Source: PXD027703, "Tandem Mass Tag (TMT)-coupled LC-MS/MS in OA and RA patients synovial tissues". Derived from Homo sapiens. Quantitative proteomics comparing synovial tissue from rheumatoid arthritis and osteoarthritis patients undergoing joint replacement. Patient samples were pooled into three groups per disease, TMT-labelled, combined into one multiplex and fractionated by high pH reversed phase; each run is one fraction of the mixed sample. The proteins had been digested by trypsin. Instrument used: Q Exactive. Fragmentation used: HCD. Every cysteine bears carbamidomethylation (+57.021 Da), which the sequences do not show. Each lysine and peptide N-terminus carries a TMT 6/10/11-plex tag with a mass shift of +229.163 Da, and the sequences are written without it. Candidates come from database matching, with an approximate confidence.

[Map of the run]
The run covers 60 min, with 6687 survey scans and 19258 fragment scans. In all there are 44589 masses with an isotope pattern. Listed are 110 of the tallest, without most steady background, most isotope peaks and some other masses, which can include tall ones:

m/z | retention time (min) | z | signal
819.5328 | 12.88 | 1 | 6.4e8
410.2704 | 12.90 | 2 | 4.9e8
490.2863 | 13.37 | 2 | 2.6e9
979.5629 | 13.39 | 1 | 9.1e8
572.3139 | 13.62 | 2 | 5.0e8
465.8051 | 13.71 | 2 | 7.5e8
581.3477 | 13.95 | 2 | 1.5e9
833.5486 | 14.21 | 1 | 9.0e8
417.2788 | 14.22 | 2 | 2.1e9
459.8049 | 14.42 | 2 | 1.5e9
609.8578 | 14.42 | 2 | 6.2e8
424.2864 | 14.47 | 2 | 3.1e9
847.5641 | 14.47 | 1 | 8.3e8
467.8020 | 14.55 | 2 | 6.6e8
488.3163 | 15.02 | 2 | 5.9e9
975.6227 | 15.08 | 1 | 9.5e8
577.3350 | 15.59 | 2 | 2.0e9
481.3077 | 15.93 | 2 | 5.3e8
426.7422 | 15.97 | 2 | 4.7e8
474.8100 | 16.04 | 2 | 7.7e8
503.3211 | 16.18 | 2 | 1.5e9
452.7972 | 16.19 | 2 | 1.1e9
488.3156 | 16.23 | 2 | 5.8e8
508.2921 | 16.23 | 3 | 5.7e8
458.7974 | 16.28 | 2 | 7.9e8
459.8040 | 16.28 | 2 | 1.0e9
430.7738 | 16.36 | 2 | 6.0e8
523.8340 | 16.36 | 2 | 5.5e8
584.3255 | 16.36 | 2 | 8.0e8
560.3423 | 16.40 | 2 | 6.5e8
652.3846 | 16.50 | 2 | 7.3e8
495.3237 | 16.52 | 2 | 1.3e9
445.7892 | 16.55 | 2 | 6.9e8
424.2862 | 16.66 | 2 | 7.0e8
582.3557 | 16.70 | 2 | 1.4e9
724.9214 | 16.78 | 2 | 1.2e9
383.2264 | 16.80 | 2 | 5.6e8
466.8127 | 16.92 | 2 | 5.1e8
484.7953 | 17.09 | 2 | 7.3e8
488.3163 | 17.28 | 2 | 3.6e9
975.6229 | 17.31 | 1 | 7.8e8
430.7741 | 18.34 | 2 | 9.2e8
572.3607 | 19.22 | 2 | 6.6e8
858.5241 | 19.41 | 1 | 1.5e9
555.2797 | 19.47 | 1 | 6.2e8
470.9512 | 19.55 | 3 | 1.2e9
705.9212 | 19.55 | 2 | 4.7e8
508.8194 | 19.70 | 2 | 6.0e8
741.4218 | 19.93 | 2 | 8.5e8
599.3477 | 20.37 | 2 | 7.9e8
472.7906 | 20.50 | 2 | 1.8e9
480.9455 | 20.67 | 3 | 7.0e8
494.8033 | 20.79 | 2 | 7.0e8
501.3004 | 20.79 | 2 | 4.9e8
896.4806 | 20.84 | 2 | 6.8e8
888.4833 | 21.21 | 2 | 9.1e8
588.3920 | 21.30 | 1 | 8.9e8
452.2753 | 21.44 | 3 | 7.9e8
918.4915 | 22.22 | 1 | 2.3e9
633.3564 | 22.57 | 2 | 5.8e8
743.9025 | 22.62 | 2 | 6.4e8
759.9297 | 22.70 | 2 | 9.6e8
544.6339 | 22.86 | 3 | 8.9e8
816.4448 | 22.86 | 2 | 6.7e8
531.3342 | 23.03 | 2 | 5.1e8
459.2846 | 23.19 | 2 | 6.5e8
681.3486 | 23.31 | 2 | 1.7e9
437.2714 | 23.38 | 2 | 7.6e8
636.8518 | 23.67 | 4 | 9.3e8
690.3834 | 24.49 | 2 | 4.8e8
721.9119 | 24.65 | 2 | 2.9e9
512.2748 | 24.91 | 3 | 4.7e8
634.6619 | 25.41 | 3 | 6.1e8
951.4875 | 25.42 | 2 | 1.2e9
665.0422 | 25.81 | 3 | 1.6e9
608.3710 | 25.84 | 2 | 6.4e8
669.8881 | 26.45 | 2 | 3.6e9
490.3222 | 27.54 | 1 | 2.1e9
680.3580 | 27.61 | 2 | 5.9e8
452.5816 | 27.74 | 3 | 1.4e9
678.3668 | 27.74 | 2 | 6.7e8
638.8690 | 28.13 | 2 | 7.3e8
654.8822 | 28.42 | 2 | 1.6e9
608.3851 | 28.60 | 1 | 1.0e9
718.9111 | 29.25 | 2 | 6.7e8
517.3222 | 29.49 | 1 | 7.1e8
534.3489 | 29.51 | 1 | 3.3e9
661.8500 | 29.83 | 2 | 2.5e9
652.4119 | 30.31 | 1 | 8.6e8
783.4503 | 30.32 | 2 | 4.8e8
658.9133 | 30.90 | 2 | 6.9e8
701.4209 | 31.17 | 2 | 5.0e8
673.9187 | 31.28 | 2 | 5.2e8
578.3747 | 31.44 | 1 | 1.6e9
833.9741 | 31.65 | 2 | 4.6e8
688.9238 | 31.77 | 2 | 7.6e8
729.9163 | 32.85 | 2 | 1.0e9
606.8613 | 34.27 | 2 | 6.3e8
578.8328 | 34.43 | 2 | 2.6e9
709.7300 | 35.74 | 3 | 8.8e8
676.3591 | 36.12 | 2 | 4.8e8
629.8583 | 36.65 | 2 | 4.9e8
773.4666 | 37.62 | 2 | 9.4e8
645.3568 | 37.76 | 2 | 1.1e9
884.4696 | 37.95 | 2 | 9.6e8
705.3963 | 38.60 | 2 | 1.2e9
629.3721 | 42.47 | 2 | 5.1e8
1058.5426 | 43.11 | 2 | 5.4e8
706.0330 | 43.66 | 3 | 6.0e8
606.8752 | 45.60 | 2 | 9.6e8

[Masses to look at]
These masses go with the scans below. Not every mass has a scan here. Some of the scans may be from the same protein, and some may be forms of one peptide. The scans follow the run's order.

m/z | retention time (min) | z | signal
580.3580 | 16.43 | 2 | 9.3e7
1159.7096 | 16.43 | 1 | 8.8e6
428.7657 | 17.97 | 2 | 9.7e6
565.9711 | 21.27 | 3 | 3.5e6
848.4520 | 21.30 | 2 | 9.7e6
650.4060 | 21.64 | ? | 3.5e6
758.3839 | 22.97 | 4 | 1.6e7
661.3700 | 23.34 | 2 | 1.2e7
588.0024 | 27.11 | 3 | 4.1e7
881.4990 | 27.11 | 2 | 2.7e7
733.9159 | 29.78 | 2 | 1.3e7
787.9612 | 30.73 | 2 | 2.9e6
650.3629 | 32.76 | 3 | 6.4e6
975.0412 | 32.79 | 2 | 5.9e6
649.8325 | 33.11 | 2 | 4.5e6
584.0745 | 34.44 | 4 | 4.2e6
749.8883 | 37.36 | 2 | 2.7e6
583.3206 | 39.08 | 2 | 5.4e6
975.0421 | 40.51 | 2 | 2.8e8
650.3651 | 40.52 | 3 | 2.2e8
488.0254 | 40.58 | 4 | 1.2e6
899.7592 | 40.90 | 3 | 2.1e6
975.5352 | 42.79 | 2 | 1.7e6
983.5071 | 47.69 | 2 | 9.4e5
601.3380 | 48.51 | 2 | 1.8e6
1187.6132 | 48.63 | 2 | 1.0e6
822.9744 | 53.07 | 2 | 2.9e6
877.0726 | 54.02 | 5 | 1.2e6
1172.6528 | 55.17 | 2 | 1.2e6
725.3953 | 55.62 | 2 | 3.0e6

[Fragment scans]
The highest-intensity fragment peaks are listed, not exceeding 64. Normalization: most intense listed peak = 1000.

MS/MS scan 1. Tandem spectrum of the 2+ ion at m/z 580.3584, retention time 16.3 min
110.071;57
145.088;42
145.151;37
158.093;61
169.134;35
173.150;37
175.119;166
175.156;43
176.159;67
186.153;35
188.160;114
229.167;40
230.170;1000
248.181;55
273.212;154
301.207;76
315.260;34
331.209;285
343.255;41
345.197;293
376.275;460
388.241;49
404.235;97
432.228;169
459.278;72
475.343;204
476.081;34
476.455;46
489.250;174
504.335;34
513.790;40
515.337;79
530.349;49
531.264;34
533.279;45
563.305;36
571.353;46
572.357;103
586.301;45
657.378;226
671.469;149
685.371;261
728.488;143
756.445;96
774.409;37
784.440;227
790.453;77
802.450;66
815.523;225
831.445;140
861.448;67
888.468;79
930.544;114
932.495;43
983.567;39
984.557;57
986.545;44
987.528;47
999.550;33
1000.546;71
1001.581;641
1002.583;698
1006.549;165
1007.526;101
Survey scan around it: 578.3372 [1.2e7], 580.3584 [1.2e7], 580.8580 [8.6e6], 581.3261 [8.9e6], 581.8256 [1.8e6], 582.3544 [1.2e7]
Likeliest peptide: DSGPVVK
ID confidence: 99%
Other candidates: none found
Source protein: Stromelysin-1 (MMP3, P08254)
What each peak is: whole tag = 230.170, b1 = 345.197, y1 = 376.275, a2 = 404.235, b2 = 432.228, y2 = 475.343, b3 = 489.250, p-H2O++ = 571.353, b4 = 586.301, a5 = 657.378, y4 = 671.469, b5 = 685.371, y5 = 728.488, a6 = 756.445, b6 = 784.440, y6 = 815.523

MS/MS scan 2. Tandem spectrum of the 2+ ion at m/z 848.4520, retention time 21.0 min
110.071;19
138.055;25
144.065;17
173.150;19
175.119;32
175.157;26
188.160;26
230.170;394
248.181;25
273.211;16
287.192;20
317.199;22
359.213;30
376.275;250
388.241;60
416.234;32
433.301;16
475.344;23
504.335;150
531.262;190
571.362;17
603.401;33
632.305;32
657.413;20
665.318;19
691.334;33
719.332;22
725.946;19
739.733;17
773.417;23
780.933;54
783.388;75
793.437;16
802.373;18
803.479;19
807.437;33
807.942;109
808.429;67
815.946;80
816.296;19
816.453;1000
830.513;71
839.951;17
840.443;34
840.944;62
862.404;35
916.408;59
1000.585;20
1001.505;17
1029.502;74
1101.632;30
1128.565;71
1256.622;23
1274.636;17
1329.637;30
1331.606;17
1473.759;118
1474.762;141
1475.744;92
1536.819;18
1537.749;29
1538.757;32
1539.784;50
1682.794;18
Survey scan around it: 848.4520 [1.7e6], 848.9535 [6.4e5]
Likeliest peptide: GEDTSM[+15.9949]NLVQK
ID confidence: 99%
Other candidates: none found
Source protein: Stromelysin-1 (MMP3, P08254)
What each peak is: whole tag = 230.170, b1 = 287.192, y1 = 376.275, a2 = 388.241, b2 = 416.234, y2 = 504.335, b3 = 531.262, y3 = 603.401, b4 = 632.305, b5 = 719.332, b6-CH4SO = 802.373, p-CH4SO++ = 816.453, p-NH3++ = 839.951, b8-CH4SO = 1029.502, b9-CH4SO = 1128.565, b10-CH4SO = 1256.622

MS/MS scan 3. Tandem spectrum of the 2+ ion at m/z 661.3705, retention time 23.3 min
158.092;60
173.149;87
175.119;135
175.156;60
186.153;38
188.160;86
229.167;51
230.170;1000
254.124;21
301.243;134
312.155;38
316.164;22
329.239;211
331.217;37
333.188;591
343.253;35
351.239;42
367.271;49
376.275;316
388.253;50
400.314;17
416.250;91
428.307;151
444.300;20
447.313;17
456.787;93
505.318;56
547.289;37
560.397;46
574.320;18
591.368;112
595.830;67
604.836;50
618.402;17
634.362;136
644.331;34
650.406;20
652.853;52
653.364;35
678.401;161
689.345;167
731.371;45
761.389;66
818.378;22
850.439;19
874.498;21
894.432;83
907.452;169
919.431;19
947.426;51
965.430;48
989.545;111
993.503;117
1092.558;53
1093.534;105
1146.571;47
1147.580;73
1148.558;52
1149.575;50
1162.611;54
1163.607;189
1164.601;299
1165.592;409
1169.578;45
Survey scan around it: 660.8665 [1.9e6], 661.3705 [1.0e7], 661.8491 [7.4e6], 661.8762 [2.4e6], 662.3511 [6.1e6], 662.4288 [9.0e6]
Likeliest peptide: VVYSPVDGTR
ID confidence: 99%
Other candidates: none found
Source protein: Collagen alpha-1(XII) chain (COL12A1, Q99715)
What each peak is: y1-NH3 = 158.092, y1 = 175.119, whole tag = 230.170, a1 = 301.243, PVD internal = 312.155, y3-NH3 = 316.164, b1 = 329.239, y3 = 333.188, a2 = 400.314, b2 = 428.307, y5 = 547.289, b3 = 591.368, y6 = 644.331, a4 = 650.406, p-NH3++ = 652.853, b4 = 678.401, y7 = 731.371, y8 = 894.432, b7 = 989.545, y9 = 993.503

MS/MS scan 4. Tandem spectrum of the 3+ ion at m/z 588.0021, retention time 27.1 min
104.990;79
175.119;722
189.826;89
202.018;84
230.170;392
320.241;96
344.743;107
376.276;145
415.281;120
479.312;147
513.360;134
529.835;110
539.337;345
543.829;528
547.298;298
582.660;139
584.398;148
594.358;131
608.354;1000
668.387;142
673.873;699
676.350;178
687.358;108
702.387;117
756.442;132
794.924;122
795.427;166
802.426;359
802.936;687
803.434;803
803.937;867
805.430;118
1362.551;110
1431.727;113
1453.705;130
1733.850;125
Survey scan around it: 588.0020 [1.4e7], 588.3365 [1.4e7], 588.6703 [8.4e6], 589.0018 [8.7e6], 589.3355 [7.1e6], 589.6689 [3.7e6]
Likeliest peptide: EKLQEEMLQR
ID confidence: 99%
Other candidates: none found
Source protein: Vimentin (VIM, P08670)
What each peak is: y1 = 175.119, whole tag = 230.170, b3++ = 415.281, b4++ = 479.312, b5++ = 543.829, y4 = 547.298, b6++ = 608.354, b7++ = 673.873, y5 = 676.350, y9++ = 702.387

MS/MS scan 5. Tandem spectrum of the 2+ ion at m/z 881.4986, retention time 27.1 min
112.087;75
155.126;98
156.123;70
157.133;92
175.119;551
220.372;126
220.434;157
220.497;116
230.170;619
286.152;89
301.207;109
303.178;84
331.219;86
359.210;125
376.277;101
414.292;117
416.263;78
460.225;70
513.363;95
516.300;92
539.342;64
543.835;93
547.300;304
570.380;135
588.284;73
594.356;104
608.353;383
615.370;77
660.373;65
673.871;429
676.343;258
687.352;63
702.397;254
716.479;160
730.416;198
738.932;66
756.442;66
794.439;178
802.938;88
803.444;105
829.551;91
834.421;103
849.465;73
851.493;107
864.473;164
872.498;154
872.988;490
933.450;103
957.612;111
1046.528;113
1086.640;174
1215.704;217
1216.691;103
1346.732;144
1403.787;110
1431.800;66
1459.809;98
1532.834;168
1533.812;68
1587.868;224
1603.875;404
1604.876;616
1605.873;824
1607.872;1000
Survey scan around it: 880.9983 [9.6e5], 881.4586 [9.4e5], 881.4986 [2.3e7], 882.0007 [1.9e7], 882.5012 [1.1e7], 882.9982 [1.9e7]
Same neutral mass as scan 4, at another charge and at about the same time. Recurring here: that scan's b5++, b6++, b7++, y1, y4, y5 and y9++.
Likeliest peptide: EKLQEEMLQR
ID confidence: 99%
Other candidates: none found
Source protein: Vimentin (VIM, P08670)
What each peak is: immonium R-NH3 = 112.087, y1 = 175.119, whole tag = 230.170, y2-NH3 = 286.152, y2 = 303.178, a1 = 331.219, b1 = 359.210, y3 = 416.263, b5++ = 543.835, y4 = 547.300, b6++ = 608.353, b7++ = 673.871, y5 = 676.343, y9++ = 702.397, b2 = 716.479, b8++ = 730.416, b9++ = 794.439, b3 = 829.551, p-H2O++ = 872.498, p-NH3++ = 872.988, y7 = 933.450, b4 = 957.612, y8 = 1046.528, b5 = 1086.640, b6 = 1215.704, b7 = 1346.732, y9 = 1403.787, b8 = 1459.809, b9 = 1587.868

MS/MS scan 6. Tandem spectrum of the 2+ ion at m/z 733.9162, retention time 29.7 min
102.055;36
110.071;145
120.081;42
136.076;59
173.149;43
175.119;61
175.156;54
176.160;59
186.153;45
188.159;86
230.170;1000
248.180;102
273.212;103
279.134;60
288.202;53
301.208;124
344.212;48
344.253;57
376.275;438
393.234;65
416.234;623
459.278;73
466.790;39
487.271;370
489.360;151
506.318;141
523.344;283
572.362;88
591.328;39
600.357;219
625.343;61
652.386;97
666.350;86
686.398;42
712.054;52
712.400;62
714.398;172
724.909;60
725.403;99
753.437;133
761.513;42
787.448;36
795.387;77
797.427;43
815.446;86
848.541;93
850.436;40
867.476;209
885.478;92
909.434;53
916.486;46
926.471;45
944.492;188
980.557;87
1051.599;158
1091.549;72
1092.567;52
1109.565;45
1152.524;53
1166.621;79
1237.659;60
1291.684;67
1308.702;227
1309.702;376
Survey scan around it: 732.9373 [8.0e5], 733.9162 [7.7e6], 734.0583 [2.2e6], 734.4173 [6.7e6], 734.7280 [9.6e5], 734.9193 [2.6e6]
Likeliest peptide: ADAINTEFK
ID confidence: 99%
Other candidates: none found
Source protein: Vimentin (VIM, P08670)
What each peak is: immonium E = 102.055, immonium F = 120.081, whole tag = 230.170, a1 = 273.212, b1 = 301.208, y1 = 376.275, b2 = 416.234, a3 = 459.278, b3 = 487.271, y2-NH3 = 506.318, y2 = 523.344, a4 = 572.362, b4 = 600.357, y3 = 652.386, a5 = 686.398, b5 = 714.398, p-H2O++ = 724.909, p-NH3++ = 725.403, y4 = 753.437, a6 = 787.448, b6 = 815.446, y5 = 867.476, b7-H2O = 926.471, b7 = 944.492, y6 = 980.557, y7 = 1051.599, b8 = 1091.549, y8 = 1166.621

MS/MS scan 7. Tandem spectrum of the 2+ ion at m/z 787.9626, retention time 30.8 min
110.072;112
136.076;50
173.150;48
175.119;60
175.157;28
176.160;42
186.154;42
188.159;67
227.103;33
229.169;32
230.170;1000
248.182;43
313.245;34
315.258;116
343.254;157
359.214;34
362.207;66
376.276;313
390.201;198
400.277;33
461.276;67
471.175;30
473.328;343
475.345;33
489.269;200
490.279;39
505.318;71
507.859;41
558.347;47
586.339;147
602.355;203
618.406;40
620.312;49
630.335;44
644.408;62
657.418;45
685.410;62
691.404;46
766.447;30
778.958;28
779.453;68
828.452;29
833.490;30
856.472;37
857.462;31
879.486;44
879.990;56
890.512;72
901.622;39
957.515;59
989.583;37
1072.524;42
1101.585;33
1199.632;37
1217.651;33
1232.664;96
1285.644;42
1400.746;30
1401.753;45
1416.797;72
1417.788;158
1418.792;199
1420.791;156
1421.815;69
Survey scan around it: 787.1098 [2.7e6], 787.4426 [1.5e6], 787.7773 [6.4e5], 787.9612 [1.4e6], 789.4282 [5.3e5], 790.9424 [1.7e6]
Likeliest peptide: IGENVQLSEK
ID confidence: 90%
Other candidates: IGENVQSLEK - 5%
Source protein: Membrane-associated guanylate kinase, WW and PDZ domain-containing protein 3 (MAGI3, Q5TCQ9)
What each peak is, assuming the first: whole tag = 230.170, a1 = 315.258, b1 = 343.254, y1 = 376.276, b2 = 400.277, y2 = 505.318, p-H2O++ = 778.958, p-NH3++ = 779.453, y5 = 833.490, b9 = 1199.632, y9 = 1232.664
Probable second peptide in the scan: CVLPEEDSGELAKPK, 3+, precursor 787.11. Ions: y2 = 473.328, b2 = 489.269, b3 = 602.355, b5 = 828.452, y4 = 901.622, b7 = 1072.524

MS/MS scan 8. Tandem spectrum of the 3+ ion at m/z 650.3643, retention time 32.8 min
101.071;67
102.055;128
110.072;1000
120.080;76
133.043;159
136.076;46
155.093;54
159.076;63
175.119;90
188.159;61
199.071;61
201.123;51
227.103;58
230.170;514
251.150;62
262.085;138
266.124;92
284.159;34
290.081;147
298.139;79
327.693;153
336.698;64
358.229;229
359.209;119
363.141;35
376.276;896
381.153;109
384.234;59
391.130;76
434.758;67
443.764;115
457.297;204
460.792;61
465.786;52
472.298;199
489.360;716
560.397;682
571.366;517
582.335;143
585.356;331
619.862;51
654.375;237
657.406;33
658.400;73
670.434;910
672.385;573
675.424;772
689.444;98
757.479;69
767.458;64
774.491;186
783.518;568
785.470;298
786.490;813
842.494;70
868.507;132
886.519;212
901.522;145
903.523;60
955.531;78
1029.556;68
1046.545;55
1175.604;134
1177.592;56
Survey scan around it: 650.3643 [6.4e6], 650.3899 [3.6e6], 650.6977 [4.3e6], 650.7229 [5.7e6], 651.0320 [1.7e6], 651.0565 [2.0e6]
Likeliest peptide: QVQSLTCEVDALK
ID confidence: 99%
Other candidates: none found
Source protein: Vimentin (VIM, P08670)
What each peak is: immonium Q = 101.071, immonium E = 102.055, immonium C(cam) = 133.043, SL internal = 201.123, whole tag = 230.170, TC internal = 262.085, CE internal = 290.081, b1 = 358.229, y1 = 376.276, TCE internal = 391.130, b2 = 457.297, y2 = 489.360, y3 = 560.397, b3 = 585.356, b4-H2O = 654.375, y4-NH3 = 658.400, b4 = 672.385, y4 = 675.424, a5 = 757.479, b5-H2O = 767.458, y5 = 774.491, b5 = 785.470, b6-H2O = 868.507, b6 = 886.519, b7 = 1046.545

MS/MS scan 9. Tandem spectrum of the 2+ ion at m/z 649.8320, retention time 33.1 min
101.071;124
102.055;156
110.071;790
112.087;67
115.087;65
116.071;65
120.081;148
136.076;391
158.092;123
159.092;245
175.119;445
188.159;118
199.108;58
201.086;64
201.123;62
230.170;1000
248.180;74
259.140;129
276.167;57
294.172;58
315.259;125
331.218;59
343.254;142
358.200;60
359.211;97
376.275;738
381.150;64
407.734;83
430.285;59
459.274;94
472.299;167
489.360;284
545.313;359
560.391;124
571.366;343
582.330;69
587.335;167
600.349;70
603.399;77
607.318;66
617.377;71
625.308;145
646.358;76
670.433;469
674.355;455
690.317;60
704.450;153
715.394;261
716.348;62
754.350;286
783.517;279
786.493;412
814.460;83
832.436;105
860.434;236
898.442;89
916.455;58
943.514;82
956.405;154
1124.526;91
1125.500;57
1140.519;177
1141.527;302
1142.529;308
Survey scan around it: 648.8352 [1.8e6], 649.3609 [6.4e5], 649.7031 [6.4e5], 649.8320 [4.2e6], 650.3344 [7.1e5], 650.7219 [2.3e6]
Likeliest peptide: ISDEWYTR
ID confidence: 99%
Other candidates: none found
Source protein: Collagen alpha-1(XII) chain (COL12A1, Q99715)
What each peak is: immonium E = 102.055, immonium R-NH3 = 112.087, immonium Y = 136.076, y1-NH3 = 158.092, immonium W = 159.092, y1 = 175.119, whole tag = 230.170, y2-NH3 = 259.140, y2 = 276.167, a1 = 315.259, b1 = 343.254, b2 = 430.285, b3 = 545.313, y4 = 625.308, a4 = 646.358, b4 = 674.355, y5 = 754.350, a5 = 832.436, b5 = 860.434, y7 = 956.405

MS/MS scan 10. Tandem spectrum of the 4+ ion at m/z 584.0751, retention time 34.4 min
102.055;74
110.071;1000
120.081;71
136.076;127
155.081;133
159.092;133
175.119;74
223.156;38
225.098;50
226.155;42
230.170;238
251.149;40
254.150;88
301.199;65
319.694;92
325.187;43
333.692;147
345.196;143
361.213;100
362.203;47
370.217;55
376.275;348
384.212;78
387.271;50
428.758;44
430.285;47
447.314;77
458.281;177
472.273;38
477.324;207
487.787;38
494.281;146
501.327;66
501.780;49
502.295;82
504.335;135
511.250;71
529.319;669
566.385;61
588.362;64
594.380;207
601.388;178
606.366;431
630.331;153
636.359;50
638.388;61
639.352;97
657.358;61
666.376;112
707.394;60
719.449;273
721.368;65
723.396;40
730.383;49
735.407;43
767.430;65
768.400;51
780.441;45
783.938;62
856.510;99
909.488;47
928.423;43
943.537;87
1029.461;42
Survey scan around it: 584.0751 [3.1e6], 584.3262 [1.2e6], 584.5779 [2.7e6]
Likeliest peptide: DIAHTPGVAADLSHIETK
ID confidence: 99%
Other candidates: none found
Source protein: Malate dehydrogenase, mitochondrial (MDH2, P40926)
What each peak is: immonium E = 102.055, immonium H = 110.071, PG internal = 155.081, HI-CO internal = 223.156, SH internal = 225.098, whole tag = 230.170, HI internal = 251.149, PGV internal = 254.150, PGVA internal = 325.187, b4++ = 333.692, b1 = 345.196, y1 = 376.275, b5++ = 384.212, y5++ = 428.758, a2 = 430.285, b2 = 458.281, y6++ = 472.273, y2 = 477.324, a3 = 501.327, b8-H2O++ = 501.780, PGVAAD internal = 511.250, b3 = 529.319, y3 = 606.366, b11-H2O++ = 630.331, b4 = 666.376, y4 = 719.449, b13-H2O++ = 730.383, y12++ = 735.407, b5 = 767.430, y13++ = 783.938, y5 = 856.510, y6 = 943.537

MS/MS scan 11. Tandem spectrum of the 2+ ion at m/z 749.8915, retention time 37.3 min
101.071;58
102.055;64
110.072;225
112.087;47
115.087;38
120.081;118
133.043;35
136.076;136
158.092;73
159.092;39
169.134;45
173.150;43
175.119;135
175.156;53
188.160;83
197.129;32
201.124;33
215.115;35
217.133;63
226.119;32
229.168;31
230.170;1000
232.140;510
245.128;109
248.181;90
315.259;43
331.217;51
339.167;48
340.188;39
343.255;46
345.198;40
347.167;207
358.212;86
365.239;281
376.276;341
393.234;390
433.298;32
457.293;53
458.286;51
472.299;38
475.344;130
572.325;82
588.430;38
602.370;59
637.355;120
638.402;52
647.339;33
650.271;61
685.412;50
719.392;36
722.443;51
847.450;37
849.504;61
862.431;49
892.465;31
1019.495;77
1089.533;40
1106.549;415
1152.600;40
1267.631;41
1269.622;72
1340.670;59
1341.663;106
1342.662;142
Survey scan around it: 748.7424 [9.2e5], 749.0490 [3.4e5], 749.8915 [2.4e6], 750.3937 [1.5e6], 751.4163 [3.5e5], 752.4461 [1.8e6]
Likeliest peptide: YPFIVTSDDGR
ID confidence: 99%
Other candidates: none found
Source protein: 5'-nucleotidase (NT5E, P21589)
What each peak is: immonium R-NH3 = 112.087, immonium F = 120.081, immonium Y = 136.076, y1-NH3 = 158.092, y1 = 175.119, VT internal = 201.124, y2-NH3 = 215.115, PF-CO internal = 217.133, whole tag = 230.170, y2 = 232.140, PF internal = 245.128, y3 = 347.167, PFI internal = 358.212, a1 = 365.239, b1 = 393.234, b3 = 637.355, y6 = 650.271, b5 = 849.504, y8 = 862.431, y10 = 1106.549, b9 = 1267.631

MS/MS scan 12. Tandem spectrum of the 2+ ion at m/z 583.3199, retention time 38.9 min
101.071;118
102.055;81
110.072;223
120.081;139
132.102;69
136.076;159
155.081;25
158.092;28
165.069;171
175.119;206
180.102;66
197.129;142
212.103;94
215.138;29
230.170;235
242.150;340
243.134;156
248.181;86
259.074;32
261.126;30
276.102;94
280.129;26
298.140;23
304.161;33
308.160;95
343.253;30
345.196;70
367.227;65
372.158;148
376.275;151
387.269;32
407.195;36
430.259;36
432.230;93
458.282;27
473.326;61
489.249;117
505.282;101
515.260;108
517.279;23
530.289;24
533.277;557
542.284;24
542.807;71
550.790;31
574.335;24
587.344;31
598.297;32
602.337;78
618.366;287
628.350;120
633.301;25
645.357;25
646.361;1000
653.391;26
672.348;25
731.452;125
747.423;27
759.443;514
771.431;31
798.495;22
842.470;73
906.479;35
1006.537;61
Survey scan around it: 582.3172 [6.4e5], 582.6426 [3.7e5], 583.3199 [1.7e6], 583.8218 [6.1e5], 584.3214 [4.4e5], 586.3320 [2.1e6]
Likeliest peptide: DSTLIM[+15.9949]QL
ID confidence: 99%
Other candidates: none found
Source protein: 14-3-3 protein zeta/delta (YWHAZ, P63104) (or a close relative)
What each peak is: immonium Q = 101.071, y1 = 132.102, TL-H2O internal = 197.129, TL internal = 215.138, whole tag = 230.170, y2-H2O = 242.150, y2-NH3 = 243.134, IM[+15.9949] internal = 261.126, M[+15.9949]Q internal = 276.102, b1 = 345.196, y3 = 407.195, b2 = 432.230, a3 = 505.282, b3 = 533.277, a4 = 618.366, b4-H2O = 628.350, b4 = 646.361, a5 = 731.452, b5 = 759.443, b6 = 906.479

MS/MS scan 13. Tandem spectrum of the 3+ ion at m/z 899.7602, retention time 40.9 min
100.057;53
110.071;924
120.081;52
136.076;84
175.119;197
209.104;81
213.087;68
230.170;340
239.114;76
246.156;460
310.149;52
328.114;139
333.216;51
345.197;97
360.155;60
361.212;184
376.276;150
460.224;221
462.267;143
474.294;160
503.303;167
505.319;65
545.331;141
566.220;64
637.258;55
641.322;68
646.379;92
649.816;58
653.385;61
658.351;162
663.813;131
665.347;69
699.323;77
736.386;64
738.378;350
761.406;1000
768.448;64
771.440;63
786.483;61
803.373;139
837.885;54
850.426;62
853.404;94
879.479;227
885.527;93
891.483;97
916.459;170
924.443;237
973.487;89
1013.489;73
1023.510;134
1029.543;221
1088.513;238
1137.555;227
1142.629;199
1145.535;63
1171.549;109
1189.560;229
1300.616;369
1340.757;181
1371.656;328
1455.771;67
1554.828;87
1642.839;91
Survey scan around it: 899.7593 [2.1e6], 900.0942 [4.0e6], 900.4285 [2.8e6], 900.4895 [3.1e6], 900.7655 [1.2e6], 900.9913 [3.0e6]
Likeliest peptide: MIATDPDDTHAYNVADFESLSR
ID confidence: 99%
Other candidates: none found
Source protein: Collagen alpha-1(XII) chain (COL12A1, Q99715)
What each peak is: immonium H = 110.071, immonium F = 120.081, immonium Y = 136.076, y1 = 175.119, HA internal = 209.104, DP internal = 213.087, whole tag = 230.170, TH internal = 239.114, THA internal = 310.149, DPD internal = 328.114, a1 = 333.216, b1 = 361.212, y4 = 462.267, b2 = 474.294, b3 = 545.331, PDDTH internal = 566.220, PDDTHA internal = 637.258, b4 = 646.379, b10++ = 663.813, y6 = 738.378, b5 = 761.406, b13++ = 837.885, y7 = 853.404, y8 = 924.443, b7 = 973.487, y9 = 1023.510, b8 = 1088.513, y10 = 1137.555, b9-H2O = 1171.549, b9 = 1189.560, y11 = 1300.616, y12 = 1371.656

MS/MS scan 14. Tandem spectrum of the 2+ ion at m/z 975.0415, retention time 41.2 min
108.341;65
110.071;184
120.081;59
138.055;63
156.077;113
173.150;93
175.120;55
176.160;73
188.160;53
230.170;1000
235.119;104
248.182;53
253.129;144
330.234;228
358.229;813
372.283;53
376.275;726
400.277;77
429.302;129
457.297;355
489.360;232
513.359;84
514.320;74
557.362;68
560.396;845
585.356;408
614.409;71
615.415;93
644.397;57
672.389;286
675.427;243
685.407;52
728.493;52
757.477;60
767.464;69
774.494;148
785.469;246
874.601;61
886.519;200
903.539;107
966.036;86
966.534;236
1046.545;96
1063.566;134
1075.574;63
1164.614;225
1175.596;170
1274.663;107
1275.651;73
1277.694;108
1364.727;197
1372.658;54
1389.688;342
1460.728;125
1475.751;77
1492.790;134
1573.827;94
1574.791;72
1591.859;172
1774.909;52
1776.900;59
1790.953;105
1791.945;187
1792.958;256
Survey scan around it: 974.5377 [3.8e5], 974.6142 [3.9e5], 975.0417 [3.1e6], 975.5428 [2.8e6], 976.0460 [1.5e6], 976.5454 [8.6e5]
The same neutral mass as scan 8, at another charge, but 8 min later. Shared peaks include that scan's b5, b6, b7, y1, y2, y3, y4 and y5.
Likeliest peptide: QVQSLTCEVDALK
ID confidence: 99%
Other candidates: none found
Source protein: Vimentin (VIM, P08670)
What each peak is: whole tag = 230.170, a1 = 330.234, b1 = 358.229, y1 = 376.275, a2 = 429.302, b2 = 457.297, y2 = 489.360, a3 = 557.362, y3 = 560.396, b3 = 585.356, a4 = 644.397, b4 = 672.389, y4 = 675.427, a5 = 757.477, b5-H2O = 767.464, y5 = 774.494, b5 = 785.469, b6 = 886.519, y6 = 903.539, p-H2O++ = 966.036, p-NH3++ = 966.534, b7 = 1046.545, y7 = 1063.566, y8 = 1164.614, b8 = 1175.596, b9 = 1274.663, y9 = 1277.694, y10 = 1364.727, b10-NH3 = 1372.658, b10 = 1389.688, b11 = 1460.728, y11-NH3 = 1475.751, y11 = 1492.790, y12 = 1591.859

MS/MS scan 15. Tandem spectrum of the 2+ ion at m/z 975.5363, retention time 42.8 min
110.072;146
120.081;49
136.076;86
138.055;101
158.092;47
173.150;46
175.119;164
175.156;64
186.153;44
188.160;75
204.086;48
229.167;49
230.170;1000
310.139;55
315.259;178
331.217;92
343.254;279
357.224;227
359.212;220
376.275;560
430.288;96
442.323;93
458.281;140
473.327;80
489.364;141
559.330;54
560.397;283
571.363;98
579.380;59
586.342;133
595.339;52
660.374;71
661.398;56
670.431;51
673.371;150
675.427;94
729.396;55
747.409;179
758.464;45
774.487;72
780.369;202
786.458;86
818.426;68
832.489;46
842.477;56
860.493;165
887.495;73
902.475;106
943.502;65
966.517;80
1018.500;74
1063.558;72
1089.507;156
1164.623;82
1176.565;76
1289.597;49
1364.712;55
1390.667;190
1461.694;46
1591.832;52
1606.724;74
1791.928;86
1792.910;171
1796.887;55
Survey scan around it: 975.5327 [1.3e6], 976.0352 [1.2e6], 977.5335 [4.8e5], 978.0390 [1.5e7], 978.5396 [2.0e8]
Relative to scan 8, this peptide measures about 0.99 Da heavier. Recurring here: scan 8's y1, y2, y3, y4 and y5. Moved by the same mass: that scan's b1 to 359.212, b2 to 458.281, b3 to 586.342, b4 to 673.371, b5 to 786.458.
Likeliest peptide: Q[+0.9840]VQSLTCEVDALK
ID confidence: 99%
Other candidates: none found
Source protein: Vimentin (VIM, P08670)
What each peak is: whole tag = 230.170, a1 = 331.217, b1 = 359.212, y1 = 376.275, a2 = 430.288, b2 = 458.281, y2 = 489.364, y3 = 560.397, b3 = 586.342, b4 = 673.371, y4 = 675.427, a5 = 758.464, y5 = 774.487, b5 = 786.458, b6 = 887.495, p-H2O++ = 966.517, y7 = 1063.558, y8 = 1164.623, b8 = 1176.565, y10 = 1364.712, b10 = 1390.667, b11 = 1461.694, y12 = 1591.832

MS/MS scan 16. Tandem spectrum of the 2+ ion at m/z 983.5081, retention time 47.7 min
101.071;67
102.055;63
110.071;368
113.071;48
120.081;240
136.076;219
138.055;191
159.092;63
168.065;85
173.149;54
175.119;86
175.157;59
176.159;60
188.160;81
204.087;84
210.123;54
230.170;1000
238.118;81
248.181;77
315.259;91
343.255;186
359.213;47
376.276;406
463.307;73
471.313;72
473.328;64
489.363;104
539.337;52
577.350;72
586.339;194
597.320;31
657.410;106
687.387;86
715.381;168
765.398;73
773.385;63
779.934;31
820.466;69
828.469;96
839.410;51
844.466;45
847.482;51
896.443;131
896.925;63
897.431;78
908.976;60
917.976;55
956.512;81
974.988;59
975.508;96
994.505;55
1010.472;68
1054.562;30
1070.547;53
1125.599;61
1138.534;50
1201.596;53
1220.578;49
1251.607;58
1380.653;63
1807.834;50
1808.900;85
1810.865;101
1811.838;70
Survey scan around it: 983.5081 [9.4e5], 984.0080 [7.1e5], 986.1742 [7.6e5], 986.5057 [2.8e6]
Likeliest peptide: LQDEIQNMKEEM
ID confidence: 99%
Other candidates: none found
Source protein: Vimentin (VIM, P08670)
What each peak is: immonium Q = 101.071, immonium E = 102.055, whole tag = 230.170, a1 = 315.259, b1 = 343.255, b2 = 471.313, b3 = 586.339, a4 = 687.387, b4 = 715.381, y4 = 765.398, b9++ = 779.934, b5 = 828.469, b10++ = 844.466, y5 = 896.443, b11++ = 908.976, b6 = 956.512, p-NH3++ = 974.988, y6 = 1010.472, b7 = 1070.547, y7 = 1138.534, b8 = 1201.596, y8 = 1251.607, y9 = 1380.653

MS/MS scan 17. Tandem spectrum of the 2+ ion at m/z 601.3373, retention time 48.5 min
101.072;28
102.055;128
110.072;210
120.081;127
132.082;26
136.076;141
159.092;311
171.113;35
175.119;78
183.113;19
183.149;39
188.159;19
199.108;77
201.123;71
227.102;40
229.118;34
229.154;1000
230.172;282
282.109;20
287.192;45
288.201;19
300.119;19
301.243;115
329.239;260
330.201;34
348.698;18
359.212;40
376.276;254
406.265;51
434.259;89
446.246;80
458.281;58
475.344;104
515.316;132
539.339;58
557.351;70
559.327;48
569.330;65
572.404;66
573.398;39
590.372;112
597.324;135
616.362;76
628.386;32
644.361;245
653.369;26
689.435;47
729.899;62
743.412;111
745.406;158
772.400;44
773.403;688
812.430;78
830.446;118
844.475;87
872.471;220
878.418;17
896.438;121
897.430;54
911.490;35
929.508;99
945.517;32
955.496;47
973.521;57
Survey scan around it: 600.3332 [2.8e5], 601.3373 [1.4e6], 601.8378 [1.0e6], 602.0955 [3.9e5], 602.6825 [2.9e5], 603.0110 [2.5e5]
Likeliest peptide: VWEEVTPL
ID confidence: 98%
Other candidates: none found
Source protein: Stromelysin-1 (MMP3, P08254) (or a close relative)
What each peak is: immonium E = 102.055, immonium W = 159.092, TP-CO internal = 171.113, VT-H2O internal = 183.113, TP internal = 199.108, VT internal = 201.123, EV internal = 229.118, y2 = 229.154, whole tag = 230.172, a1 = 301.243, b1 = 329.239, y3 = 330.201, b2 = 515.316, a3 = 616.362, b3 = 644.361, a4 = 745.406, b4 = 773.403, a5 = 844.475, b5 = 872.471, b6 = 973.521

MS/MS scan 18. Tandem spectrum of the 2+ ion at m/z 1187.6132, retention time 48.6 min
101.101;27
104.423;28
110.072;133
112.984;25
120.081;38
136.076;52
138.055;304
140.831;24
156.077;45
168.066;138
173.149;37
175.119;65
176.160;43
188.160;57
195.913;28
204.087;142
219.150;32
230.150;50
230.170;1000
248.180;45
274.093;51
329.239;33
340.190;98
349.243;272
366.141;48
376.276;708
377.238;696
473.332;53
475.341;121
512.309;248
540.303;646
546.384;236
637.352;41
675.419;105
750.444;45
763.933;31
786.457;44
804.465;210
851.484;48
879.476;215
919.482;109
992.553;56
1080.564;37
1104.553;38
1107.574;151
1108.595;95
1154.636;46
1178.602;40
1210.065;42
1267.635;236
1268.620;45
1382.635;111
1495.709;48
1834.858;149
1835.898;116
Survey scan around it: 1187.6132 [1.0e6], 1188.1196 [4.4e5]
Likeliest peptide: FYPLEIDYGQDEEAVK
ID confidence: 99%
Other candidates: none found
Source protein: Poly [ADP-ribose] polymerase 1 (PARP1, P09874)
What each peak is: immonium F = 120.081, immonium Y = 136.076, whole tag = 230.170, a1 = 349.243, y1 = 376.276, b1 = 377.238, y2 = 475.341, a2 = 512.309, b2 = 540.303, y3 = 546.384, b3 = 637.352, y4 = 675.419, b4 = 750.444, y5-H2O = 786.457, y5 = 804.465, a5 = 851.484, b5 = 879.476, y6 = 919.482, b6 = 992.553, y8 = 1104.553, b7 = 1107.574, p-H2O++ = 1178.602, y9 = 1267.635

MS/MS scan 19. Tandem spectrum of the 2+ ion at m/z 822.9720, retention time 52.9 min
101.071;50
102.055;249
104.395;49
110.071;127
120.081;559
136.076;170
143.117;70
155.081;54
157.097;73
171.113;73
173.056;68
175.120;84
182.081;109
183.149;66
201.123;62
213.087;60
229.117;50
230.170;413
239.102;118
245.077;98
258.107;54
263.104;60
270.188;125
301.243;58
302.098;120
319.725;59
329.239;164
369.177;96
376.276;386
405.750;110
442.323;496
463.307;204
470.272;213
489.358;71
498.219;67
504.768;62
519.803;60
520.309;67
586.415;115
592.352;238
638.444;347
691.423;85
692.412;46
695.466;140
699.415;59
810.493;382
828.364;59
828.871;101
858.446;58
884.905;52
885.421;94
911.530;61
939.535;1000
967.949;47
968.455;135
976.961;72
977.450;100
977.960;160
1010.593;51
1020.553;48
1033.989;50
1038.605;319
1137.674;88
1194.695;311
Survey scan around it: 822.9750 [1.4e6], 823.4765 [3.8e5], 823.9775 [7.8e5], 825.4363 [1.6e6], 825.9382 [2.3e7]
Likeliest peptide: VLPVGDEVVGIVGY
ID confidence: 99%
Other candidates: none found
Source protein: 5'-nucleotidase (NT5E, P21589)
What each peak is: immonium E = 102.055, immonium Y = 136.076, y1 = 182.081, whole tag = 230.170, y2 = 239.102, a1 = 301.243, GDE internal = 302.098, b1 = 329.239, PVGD internal = 369.177, b2 = 442.323, PVGDE internal = 498.219, b4 = 638.444, b5 = 695.466, b6 = 810.493, b7 = 939.535, b8 = 1038.605, b9 = 1137.674, b10 = 1194.695

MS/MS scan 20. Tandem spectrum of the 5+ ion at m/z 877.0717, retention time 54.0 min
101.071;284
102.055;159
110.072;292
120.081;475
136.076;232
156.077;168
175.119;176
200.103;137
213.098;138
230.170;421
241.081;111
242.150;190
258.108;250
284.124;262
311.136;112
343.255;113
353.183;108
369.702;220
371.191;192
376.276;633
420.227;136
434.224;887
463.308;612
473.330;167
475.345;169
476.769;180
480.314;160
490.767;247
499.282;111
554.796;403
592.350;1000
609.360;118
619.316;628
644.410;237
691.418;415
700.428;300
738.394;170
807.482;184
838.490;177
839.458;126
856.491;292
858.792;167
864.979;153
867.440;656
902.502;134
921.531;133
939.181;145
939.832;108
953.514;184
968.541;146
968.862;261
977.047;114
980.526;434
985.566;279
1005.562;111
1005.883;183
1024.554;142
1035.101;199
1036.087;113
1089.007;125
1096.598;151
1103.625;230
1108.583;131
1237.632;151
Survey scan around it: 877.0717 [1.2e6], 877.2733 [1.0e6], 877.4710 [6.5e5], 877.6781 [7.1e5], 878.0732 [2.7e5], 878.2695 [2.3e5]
Likeliest peptide: LHEEEIQELQAQIQEQHVQIDVDVSKPDLTAALR
ID confidence: 99%
Other candidates: none found
Source protein: Vimentin (VIM, P08670)
What each peak is: immonium Q = 101.071, immonium E = 102.055, immonium H = 110.072, y1 = 175.119, QA internal = 200.103, whole tag = 230.170, IQ internal = 242.150, QE internal = 258.108, b1 = 343.255, EIQ-H2O internal = 353.183, b4++ = 369.702, EIQ internal = 371.191, b5++ = 434.224, b2 = 480.314, b6++ = 490.767, b7++ = 554.796, b3 = 609.360, b8++ = 619.316, y6 = 644.410, y11-H2O++ = 691.418, y11++ = 700.428, b4 = 738.394, y13++ = 807.482, y8-NH3 = 839.458, y8 = 856.491, b5 = 867.440, y15++ = 921.531, y24+++ = 968.541, y16-NH3++ = 977.047, b6 = 980.526, y16++ = 985.566, y17++ = 1035.101, y18++ = 1103.625, b7 = 1108.583, b8 = 1237.632

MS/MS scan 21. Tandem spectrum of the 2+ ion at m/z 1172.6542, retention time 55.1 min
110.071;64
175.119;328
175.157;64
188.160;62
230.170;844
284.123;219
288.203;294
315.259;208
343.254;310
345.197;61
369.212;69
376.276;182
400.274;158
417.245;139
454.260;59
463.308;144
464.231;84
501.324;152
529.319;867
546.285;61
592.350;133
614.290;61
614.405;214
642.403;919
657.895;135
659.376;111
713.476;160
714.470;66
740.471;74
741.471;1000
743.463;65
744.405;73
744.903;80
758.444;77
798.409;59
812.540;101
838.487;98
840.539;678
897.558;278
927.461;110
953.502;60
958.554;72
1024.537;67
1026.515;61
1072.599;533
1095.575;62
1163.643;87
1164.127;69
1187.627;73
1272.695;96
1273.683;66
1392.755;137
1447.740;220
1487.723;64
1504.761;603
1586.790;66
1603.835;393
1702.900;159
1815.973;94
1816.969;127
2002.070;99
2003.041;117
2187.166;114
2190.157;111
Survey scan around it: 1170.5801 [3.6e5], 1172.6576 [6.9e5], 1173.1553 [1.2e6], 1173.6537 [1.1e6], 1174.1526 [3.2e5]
Likeliest peptide: LGELVVGPYDNTVVLEELR
ID confidence: 99%
Other candidates: none found
Source protein: Collagen alpha-1(XII) chain (COL12A1, Q99715)
What each peak is: y1 = 175.119, whole tag = 230.170, y2 = 288.203, a1 = 315.259, b1 = 343.254, b2 = 400.274, y3 = 417.245, a3 = 501.324, b3 = 529.319, y4 = 546.285, a4 = 614.405, b4 = 642.403, y5 = 659.376, a5 = 713.476, b5 = 741.471, y6 = 758.444, a6 = 812.540, b6 = 840.539, b7 = 897.558, y8 = 958.554, y9 = 1072.599, p-H2O++ = 1163.643, p-NH3++ = 1164.127, y10 = 1187.627, b10 = 1272.695, y12 = 1447.740, y13-NH3 = 1487.723, y13 = 1504.761, y14-NH3 = 1586.790, y14 = 1603.835, y15 = 1702.900, y16 = 1815.973, y16 M+1 = 1816.969

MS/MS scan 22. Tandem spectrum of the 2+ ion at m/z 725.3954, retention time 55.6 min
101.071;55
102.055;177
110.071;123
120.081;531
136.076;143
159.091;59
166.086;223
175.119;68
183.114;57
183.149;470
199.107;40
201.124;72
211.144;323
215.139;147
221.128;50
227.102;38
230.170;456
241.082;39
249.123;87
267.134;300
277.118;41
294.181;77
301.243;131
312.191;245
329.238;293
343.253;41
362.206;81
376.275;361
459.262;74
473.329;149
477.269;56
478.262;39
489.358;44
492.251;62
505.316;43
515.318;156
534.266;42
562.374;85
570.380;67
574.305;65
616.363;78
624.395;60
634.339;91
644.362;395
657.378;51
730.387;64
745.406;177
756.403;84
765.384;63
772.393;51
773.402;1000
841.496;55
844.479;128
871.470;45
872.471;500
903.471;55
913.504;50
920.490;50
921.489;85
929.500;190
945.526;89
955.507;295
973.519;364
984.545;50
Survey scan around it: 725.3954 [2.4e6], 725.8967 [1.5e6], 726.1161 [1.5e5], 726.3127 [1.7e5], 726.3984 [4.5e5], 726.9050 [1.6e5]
Compared with scan 17, the neutral mass is about 248.12 Da heavier. Recurring here: scan 17's b1, b2, b3, b4, b5 and b6. Shifted by that mass: that scan's y2 to 477.269 (y4 here).
Likeliest peptide: VWEEVTPLTF
ID confidence: 99%
Other candidates: none found
Source protein: Stromelysin-1 (MMP3, P08254) (or a close relative)
What each peak is: immonium E = 102.055, immonium F = 120.081, immonium W = 159.091, y1 = 166.086, VT-H2O internal = 183.114, PL-CO internal = 183.149, TP internal = 199.107, VT internal = 201.124, PL internal = 211.144, LT internal = 215.139, whole tag = 230.170, y2-H2O = 249.123, y2 = 267.134, TPL-H2O internal = 294.181, a1 = 301.243, TPL internal = 312.191, b1 = 329.238, y3-H2O = 362.206, y4-H2O = 459.262, y4 = 477.269, b2 = 515.318, a3 = 616.363, b3 = 644.362, a4 = 745.406, b4 = 773.402, a5 = 844.479, b5 = 872.471, a6 = 945.526, b6-H2O = 955.507, b6 = 973.519

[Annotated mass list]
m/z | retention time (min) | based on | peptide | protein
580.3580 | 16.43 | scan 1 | DSGPVVK | MMP3
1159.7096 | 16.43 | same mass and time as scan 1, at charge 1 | DSGPVVK | MMP3
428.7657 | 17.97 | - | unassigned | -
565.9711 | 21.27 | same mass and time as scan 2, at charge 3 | GEDTSM[+15.9949]NLVQK | MMP3
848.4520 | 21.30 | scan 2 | GEDTSM[+15.9949]NLVQK | MMP3
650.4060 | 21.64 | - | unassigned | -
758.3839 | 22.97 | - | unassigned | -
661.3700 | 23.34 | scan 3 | VVYSPVDGTR | COL12A1
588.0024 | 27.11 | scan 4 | EKLQEEMLQR | VIM
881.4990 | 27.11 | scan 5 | EKLQEEMLQR | VIM
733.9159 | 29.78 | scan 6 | ADAINTEFK | VIM
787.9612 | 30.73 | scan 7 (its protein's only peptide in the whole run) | IGENVQLSEK | MAGI3 (rests on one peptide)
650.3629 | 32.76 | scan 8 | QVQSLTCEVDALK | VIM
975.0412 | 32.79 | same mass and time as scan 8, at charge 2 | QVQSLTCEVDALK | VIM
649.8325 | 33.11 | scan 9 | ISDEWYTR | COL12A1
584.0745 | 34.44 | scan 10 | DIAHTPGVAADLSHIETK | MDH2
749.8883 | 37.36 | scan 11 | YPFIVTSDDGR | NT5E
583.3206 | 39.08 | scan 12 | DSTLIM[+15.9949]QL | YWHAZ (or a close relative)
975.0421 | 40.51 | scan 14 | QVQSLTCEVDALK | VIM
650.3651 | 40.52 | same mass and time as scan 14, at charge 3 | QVQSLTCEVDALK | VIM
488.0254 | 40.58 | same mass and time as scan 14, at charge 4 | QVQSLTCEVDALK | VIM
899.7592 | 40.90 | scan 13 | MIATDPDDTHAYNVADFESLSR | COL12A1
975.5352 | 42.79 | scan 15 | Q[+0.9840]VQSLTCEVDALK | VIM
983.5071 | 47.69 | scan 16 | LQDEIQNMKEEM | VIM
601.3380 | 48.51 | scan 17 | VWEEVTPL | MMP3 (or a close relative)
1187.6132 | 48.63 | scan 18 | FYPLEIDYGQDEEAVK | PARP1
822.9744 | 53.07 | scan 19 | VLPVGDEVVGIVGY | NT5E
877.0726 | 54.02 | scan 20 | LHEEEIQELQAQIQEQHVQIDVDVSKPDLTAALR | VIM
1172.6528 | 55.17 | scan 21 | LGELVVGPYDNTVVLEELR | COL12A1
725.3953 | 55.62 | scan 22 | VWEEVTPLTF | MMP3 (or a close relative)

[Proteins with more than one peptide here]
- Scans 1, 2, 17 and 22: 4 peptides of Stromelysin-1 (MMP3, P08254). These scans cover residues 26-36, 56-62 and 140-149 of its 477 residues. 2 of the peptides could also come from a close relative.
- Scans 3, 9, 13 and 21: 4 peptides of Collagen alpha-1(XII) chain (COL12A1, Q99715). These scans cover residues 1130-1148, 1345-1366, 1966-1975 and 2124-2131 of its 3063 residues.
- Scans 4, 5, 6, 8, 14, 15, 16 and 20: 5 peptides of Vimentin (VIM, P08670). These scans cover residues 89-97, 187-196, 237-270, 322-334 and 365-376 of its 466 residues.
- Scans 11 and 19: 2 peptides of 5'-nucleotidase (NT5E, P21589). These scans cover residues 163-176 and 263-273 of its 574 residues.